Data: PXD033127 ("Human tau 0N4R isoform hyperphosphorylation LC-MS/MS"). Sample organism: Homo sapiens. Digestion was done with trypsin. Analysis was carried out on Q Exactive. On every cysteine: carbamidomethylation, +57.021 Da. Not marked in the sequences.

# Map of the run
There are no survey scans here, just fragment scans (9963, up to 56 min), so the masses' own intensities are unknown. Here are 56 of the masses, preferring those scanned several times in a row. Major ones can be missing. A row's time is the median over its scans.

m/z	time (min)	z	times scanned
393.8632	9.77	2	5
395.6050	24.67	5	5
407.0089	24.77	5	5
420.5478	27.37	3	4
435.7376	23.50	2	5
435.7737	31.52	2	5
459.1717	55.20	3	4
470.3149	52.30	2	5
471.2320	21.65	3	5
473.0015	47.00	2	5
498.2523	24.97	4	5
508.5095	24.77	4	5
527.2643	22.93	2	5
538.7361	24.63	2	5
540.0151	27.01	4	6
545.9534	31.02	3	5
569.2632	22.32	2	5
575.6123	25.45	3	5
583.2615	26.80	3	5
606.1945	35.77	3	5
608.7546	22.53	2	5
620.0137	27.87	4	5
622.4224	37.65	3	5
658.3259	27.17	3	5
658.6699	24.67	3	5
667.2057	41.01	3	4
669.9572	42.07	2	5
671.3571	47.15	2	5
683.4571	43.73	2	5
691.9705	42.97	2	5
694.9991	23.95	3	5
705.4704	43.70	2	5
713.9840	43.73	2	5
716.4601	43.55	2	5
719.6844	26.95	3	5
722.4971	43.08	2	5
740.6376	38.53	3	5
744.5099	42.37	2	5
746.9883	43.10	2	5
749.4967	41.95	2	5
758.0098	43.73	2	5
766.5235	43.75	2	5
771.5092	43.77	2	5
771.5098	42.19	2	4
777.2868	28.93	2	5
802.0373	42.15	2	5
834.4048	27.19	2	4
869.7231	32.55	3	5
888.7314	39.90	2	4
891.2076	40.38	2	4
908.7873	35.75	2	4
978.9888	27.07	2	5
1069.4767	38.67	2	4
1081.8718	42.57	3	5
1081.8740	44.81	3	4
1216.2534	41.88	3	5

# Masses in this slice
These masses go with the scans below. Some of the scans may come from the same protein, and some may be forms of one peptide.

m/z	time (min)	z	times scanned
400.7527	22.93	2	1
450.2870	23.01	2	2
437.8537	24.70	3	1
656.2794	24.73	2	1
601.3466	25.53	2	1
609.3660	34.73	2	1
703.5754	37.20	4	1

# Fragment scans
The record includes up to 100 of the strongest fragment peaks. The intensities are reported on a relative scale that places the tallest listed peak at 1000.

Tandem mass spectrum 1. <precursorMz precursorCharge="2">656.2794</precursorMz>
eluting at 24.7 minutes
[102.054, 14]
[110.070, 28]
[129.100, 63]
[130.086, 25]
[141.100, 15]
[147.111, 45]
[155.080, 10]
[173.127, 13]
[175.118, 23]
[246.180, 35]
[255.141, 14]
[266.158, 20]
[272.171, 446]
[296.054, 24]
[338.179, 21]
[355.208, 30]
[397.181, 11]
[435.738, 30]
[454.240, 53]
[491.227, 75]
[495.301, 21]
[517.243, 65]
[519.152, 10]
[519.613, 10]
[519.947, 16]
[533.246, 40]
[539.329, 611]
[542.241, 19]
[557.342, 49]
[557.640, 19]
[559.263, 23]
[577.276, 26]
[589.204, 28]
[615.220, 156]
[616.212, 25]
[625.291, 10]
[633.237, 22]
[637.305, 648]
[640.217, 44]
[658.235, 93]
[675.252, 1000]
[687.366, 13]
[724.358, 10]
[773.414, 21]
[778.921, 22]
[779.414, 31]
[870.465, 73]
Sequence: no reliable match

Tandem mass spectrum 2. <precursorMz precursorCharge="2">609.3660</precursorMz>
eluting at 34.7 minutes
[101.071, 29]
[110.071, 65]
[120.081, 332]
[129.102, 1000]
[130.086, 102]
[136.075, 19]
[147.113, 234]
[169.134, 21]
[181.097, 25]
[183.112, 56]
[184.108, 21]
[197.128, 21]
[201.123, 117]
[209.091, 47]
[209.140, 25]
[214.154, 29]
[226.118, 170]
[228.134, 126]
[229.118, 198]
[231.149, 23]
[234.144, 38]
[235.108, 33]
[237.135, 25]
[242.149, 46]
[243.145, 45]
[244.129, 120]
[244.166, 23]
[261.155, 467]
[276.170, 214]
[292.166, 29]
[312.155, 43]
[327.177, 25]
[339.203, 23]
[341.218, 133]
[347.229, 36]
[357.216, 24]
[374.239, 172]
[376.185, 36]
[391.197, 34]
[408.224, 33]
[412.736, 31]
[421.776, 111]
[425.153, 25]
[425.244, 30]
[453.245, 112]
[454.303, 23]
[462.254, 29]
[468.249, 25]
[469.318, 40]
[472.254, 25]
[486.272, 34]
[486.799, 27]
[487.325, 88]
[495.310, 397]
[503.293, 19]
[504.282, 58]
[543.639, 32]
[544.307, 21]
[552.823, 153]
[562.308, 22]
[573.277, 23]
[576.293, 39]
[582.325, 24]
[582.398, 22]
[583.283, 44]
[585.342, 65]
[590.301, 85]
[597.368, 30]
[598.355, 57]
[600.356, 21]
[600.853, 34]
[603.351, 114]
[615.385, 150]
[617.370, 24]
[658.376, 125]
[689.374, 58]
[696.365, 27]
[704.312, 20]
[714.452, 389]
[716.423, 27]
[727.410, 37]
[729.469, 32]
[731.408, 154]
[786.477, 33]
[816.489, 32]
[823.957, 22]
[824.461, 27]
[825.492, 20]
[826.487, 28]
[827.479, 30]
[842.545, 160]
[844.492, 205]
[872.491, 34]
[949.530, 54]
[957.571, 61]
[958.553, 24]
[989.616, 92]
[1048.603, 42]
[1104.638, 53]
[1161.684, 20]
Sequence: FLDKVLVAANK
Probability correct: 90%
Close rivals: LFDKVLVAANK (confidence 5%)
Identified fragments (top candidate):
y1-H2O	129.102
b2	261.155
y7	714.452
F immonium	120.081
y1	147.113
y8	842.545
y6	615.385
y2-NH3	244.129
b5	603.351
y8^2	421.776
y1-NH3	130.086
b5-H2O	585.342
b9	957.571
b4	504.282
y6-NH3	598.355
int. VAA	242.149
b2-H2O	243.145
b3	376.185
precursor-NH3^2	600.853
b4-H2O	486.272
b6	716.423
int. LDK	357.216
precursor-H2O^2	600.356

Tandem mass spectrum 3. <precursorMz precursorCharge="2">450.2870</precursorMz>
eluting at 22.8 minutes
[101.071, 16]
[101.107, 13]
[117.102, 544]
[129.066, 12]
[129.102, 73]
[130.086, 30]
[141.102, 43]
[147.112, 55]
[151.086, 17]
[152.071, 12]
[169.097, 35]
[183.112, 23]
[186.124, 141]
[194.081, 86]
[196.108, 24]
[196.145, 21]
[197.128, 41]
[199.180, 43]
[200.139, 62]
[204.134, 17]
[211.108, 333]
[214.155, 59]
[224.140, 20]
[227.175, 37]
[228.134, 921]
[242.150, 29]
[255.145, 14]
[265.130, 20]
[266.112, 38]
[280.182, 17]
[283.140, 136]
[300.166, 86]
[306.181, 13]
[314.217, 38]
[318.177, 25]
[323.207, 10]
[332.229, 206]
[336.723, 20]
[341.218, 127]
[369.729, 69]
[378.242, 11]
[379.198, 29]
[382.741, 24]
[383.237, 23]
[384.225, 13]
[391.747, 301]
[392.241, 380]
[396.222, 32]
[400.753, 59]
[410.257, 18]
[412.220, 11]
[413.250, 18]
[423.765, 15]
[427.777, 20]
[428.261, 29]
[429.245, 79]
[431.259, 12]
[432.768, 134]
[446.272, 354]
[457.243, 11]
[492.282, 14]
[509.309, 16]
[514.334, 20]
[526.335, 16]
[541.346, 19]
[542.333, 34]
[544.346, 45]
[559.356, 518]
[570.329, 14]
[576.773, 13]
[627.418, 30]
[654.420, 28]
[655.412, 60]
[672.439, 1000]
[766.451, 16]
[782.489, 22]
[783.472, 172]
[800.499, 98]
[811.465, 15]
Sequence: VQLIKNGK
Probability correct: 99%
Identified fragments:
y6	672.439
b2	228.134
y5	559.356
y7-NH3^2	392.241
y4	446.272
b2-NH3	211.108
y7-NH3	783.472
y2-H2O	186.124
b3	341.218
y7	800.499
y3-H2O	300.166
y4-NH3	429.245
y1-H2O	129.102
a2	200.139
y6-NH3	655.412
y7^2	400.753
int. QL-CO	214.155
y1	147.112
int. LI-CO	199.180
int. LI	227.175
y5-NH3	542.333
y1-NH3	130.086
y4-H2O	428.261
int. QL	242.150
y3	318.177
y6^2	336.723
int. IKNG	413.250
y5^2	280.182
y2	204.134
Q immonium	101.071
K immonium	101.107
b3-H2O	323.207

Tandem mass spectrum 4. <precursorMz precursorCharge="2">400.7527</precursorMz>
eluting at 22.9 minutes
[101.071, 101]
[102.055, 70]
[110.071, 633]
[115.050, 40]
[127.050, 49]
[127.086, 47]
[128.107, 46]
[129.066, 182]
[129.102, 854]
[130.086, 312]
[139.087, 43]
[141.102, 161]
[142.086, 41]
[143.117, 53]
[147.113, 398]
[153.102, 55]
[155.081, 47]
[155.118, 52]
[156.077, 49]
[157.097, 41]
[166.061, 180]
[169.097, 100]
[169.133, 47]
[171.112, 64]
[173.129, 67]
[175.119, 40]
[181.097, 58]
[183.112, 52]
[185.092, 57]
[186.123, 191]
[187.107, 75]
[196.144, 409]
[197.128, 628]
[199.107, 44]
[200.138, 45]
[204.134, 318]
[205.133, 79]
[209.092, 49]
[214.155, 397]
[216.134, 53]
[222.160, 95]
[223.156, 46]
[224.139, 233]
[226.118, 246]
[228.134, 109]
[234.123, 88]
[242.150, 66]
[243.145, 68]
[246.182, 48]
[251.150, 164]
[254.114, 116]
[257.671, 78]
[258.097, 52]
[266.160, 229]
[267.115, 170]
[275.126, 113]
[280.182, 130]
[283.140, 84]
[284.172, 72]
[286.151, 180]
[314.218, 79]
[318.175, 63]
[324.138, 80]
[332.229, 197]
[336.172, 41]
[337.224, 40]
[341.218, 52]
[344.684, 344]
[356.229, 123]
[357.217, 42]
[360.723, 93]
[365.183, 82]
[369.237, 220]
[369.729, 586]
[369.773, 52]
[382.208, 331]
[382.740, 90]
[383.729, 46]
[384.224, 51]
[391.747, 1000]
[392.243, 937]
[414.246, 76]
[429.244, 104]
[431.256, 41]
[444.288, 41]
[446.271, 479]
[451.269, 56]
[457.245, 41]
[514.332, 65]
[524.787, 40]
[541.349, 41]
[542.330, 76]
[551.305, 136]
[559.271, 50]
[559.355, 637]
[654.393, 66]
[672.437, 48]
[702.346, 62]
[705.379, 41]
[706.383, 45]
Compared with scan 3, the neutral mass is about 99.07 Da lighter. The peaks in common include scan 3's y1, y2, y3, y4, y5, y5^2 and y6. Moved by the same mass: scan 3's b3 to 242.150 (b2 here).
Sequence: QLIKNGK
Probability correct: 95%
Identified fragments:
precursor-H2O^2	391.747
precursor-NH3^2	392.243
y1-H2O	129.102
y5	559.355
y4	446.271
y1	147.113
a2	214.155
y2	204.134
y1-NH3	130.086
b2-H2O	224.139
y2-H2O	186.123
y5^2	280.182
int. IKN	356.229
y4-NH3	429.244
a1	101.071
y5-NH3	542.330
y2-NH3	187.107
b6	654.393
b2	242.150
y3	318.175
y6	672.437
b3-H2O	337.224

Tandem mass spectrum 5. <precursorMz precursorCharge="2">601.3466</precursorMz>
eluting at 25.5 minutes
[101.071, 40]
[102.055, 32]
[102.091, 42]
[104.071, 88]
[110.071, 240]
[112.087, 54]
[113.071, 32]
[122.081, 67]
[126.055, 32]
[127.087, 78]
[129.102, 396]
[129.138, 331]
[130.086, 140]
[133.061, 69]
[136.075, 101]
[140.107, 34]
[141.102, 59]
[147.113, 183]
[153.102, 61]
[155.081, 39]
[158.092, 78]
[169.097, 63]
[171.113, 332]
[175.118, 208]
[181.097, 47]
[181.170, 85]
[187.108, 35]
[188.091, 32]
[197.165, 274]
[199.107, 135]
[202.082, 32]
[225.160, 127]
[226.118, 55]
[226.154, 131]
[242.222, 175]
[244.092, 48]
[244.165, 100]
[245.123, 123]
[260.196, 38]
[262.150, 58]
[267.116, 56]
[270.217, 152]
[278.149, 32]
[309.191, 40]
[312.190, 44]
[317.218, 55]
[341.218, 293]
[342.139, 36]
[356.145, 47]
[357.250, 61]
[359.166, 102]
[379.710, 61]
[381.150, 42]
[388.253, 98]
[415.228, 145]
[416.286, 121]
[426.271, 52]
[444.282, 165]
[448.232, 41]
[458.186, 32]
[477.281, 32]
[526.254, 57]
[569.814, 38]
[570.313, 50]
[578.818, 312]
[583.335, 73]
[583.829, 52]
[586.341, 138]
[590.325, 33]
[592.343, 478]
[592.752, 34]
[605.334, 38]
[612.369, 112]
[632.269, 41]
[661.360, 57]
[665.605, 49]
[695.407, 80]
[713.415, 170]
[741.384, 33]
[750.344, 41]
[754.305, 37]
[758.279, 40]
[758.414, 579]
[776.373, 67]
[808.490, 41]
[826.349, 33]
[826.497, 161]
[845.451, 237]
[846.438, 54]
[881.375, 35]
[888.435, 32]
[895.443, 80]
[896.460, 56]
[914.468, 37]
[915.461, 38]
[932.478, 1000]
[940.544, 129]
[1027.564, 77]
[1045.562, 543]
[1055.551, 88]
Sequence: unassigned

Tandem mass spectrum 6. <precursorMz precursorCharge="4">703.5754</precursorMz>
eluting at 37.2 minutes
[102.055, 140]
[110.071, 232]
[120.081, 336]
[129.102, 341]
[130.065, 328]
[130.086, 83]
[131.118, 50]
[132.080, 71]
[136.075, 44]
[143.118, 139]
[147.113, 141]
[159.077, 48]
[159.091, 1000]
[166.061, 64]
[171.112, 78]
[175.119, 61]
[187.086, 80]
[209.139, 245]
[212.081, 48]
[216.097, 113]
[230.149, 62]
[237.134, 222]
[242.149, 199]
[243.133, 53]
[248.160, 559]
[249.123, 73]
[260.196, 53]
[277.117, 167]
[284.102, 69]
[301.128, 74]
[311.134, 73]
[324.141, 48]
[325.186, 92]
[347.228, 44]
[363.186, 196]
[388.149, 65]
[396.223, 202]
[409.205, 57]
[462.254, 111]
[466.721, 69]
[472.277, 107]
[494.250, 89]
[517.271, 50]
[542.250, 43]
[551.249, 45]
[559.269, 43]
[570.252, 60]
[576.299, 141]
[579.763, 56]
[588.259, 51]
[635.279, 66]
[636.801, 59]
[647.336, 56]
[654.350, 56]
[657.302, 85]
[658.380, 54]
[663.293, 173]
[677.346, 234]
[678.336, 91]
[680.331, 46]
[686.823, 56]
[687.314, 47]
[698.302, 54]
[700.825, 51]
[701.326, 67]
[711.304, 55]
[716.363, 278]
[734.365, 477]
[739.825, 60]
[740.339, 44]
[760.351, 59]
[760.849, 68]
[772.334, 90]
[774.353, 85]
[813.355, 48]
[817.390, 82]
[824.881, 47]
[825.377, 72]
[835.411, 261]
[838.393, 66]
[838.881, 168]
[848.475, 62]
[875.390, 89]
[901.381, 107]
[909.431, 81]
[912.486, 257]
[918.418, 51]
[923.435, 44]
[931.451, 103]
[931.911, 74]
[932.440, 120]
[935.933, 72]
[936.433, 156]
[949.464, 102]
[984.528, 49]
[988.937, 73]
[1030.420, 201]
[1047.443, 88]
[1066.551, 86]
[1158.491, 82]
Sequence: VAWHYDEEKIEFEWNTGTNVDTK
Probability correct: 99%
Identified fragments:
W immonium	159.091
y2	248.160
y7	734.365
y1-H2O	129.102
F immonium	120.081
y7-H2O	716.363
y8	835.411
y6	677.346
H immonium	110.071
b8	1030.420
y3	363.186
b13^2	838.881
int. EF	277.117
y1	147.113
y5	576.299
E immonium	102.055
a2	143.118
y9-NH3	932.440
int. NT	216.097
y4	462.254
b7	901.381
y9-H2O	931.451
y9	949.464
b6	772.334
b4	494.250
b12^2	774.353
y1-NH3	130.086
b2	171.112
int. HY	301.128
b14^2	931.911
int. EF-CO	249.123
b15^2	988.937
y9-NH3^2	466.721
b11^2 M+1	701.326
y2-H2O	230.149
y8-H2O^2	409.205
b9^2	579.763
int. IE	243.133
b11^2	700.825
int. TG	159.077
Y immonium	136.075
y5-NH3	559.269

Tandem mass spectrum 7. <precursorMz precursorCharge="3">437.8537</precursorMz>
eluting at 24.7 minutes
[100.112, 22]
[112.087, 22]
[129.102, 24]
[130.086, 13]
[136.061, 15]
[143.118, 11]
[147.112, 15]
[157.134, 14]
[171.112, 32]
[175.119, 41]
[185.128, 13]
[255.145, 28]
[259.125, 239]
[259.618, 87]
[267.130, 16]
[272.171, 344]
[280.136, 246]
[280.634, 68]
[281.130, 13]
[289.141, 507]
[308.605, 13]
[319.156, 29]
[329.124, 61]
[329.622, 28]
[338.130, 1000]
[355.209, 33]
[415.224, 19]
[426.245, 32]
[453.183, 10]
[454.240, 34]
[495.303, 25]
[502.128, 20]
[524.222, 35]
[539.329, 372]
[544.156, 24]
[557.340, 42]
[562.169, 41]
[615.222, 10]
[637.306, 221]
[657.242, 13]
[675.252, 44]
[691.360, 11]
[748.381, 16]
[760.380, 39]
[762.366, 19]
Sequence: unidentified

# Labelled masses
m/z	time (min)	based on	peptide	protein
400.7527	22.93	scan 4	QLIKNGK	RPS23
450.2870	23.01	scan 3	VQLIKNGK	RPS23
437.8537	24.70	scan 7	unlabelled	-
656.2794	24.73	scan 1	unlabelled	-
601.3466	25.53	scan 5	unlabelled	-
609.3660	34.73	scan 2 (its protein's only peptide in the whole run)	FLDKVLVAANK	HEATR5B (rests on one peptide)
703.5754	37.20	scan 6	VAWHYDEEKIEFEWNTGTNVDTK	APOB

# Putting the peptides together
- Scans 3 and 4: 2 peptides of Small ribosomal subunit protein uS12 (RPS23, P62266). These scans cover residues 72-79 of its 143 residues.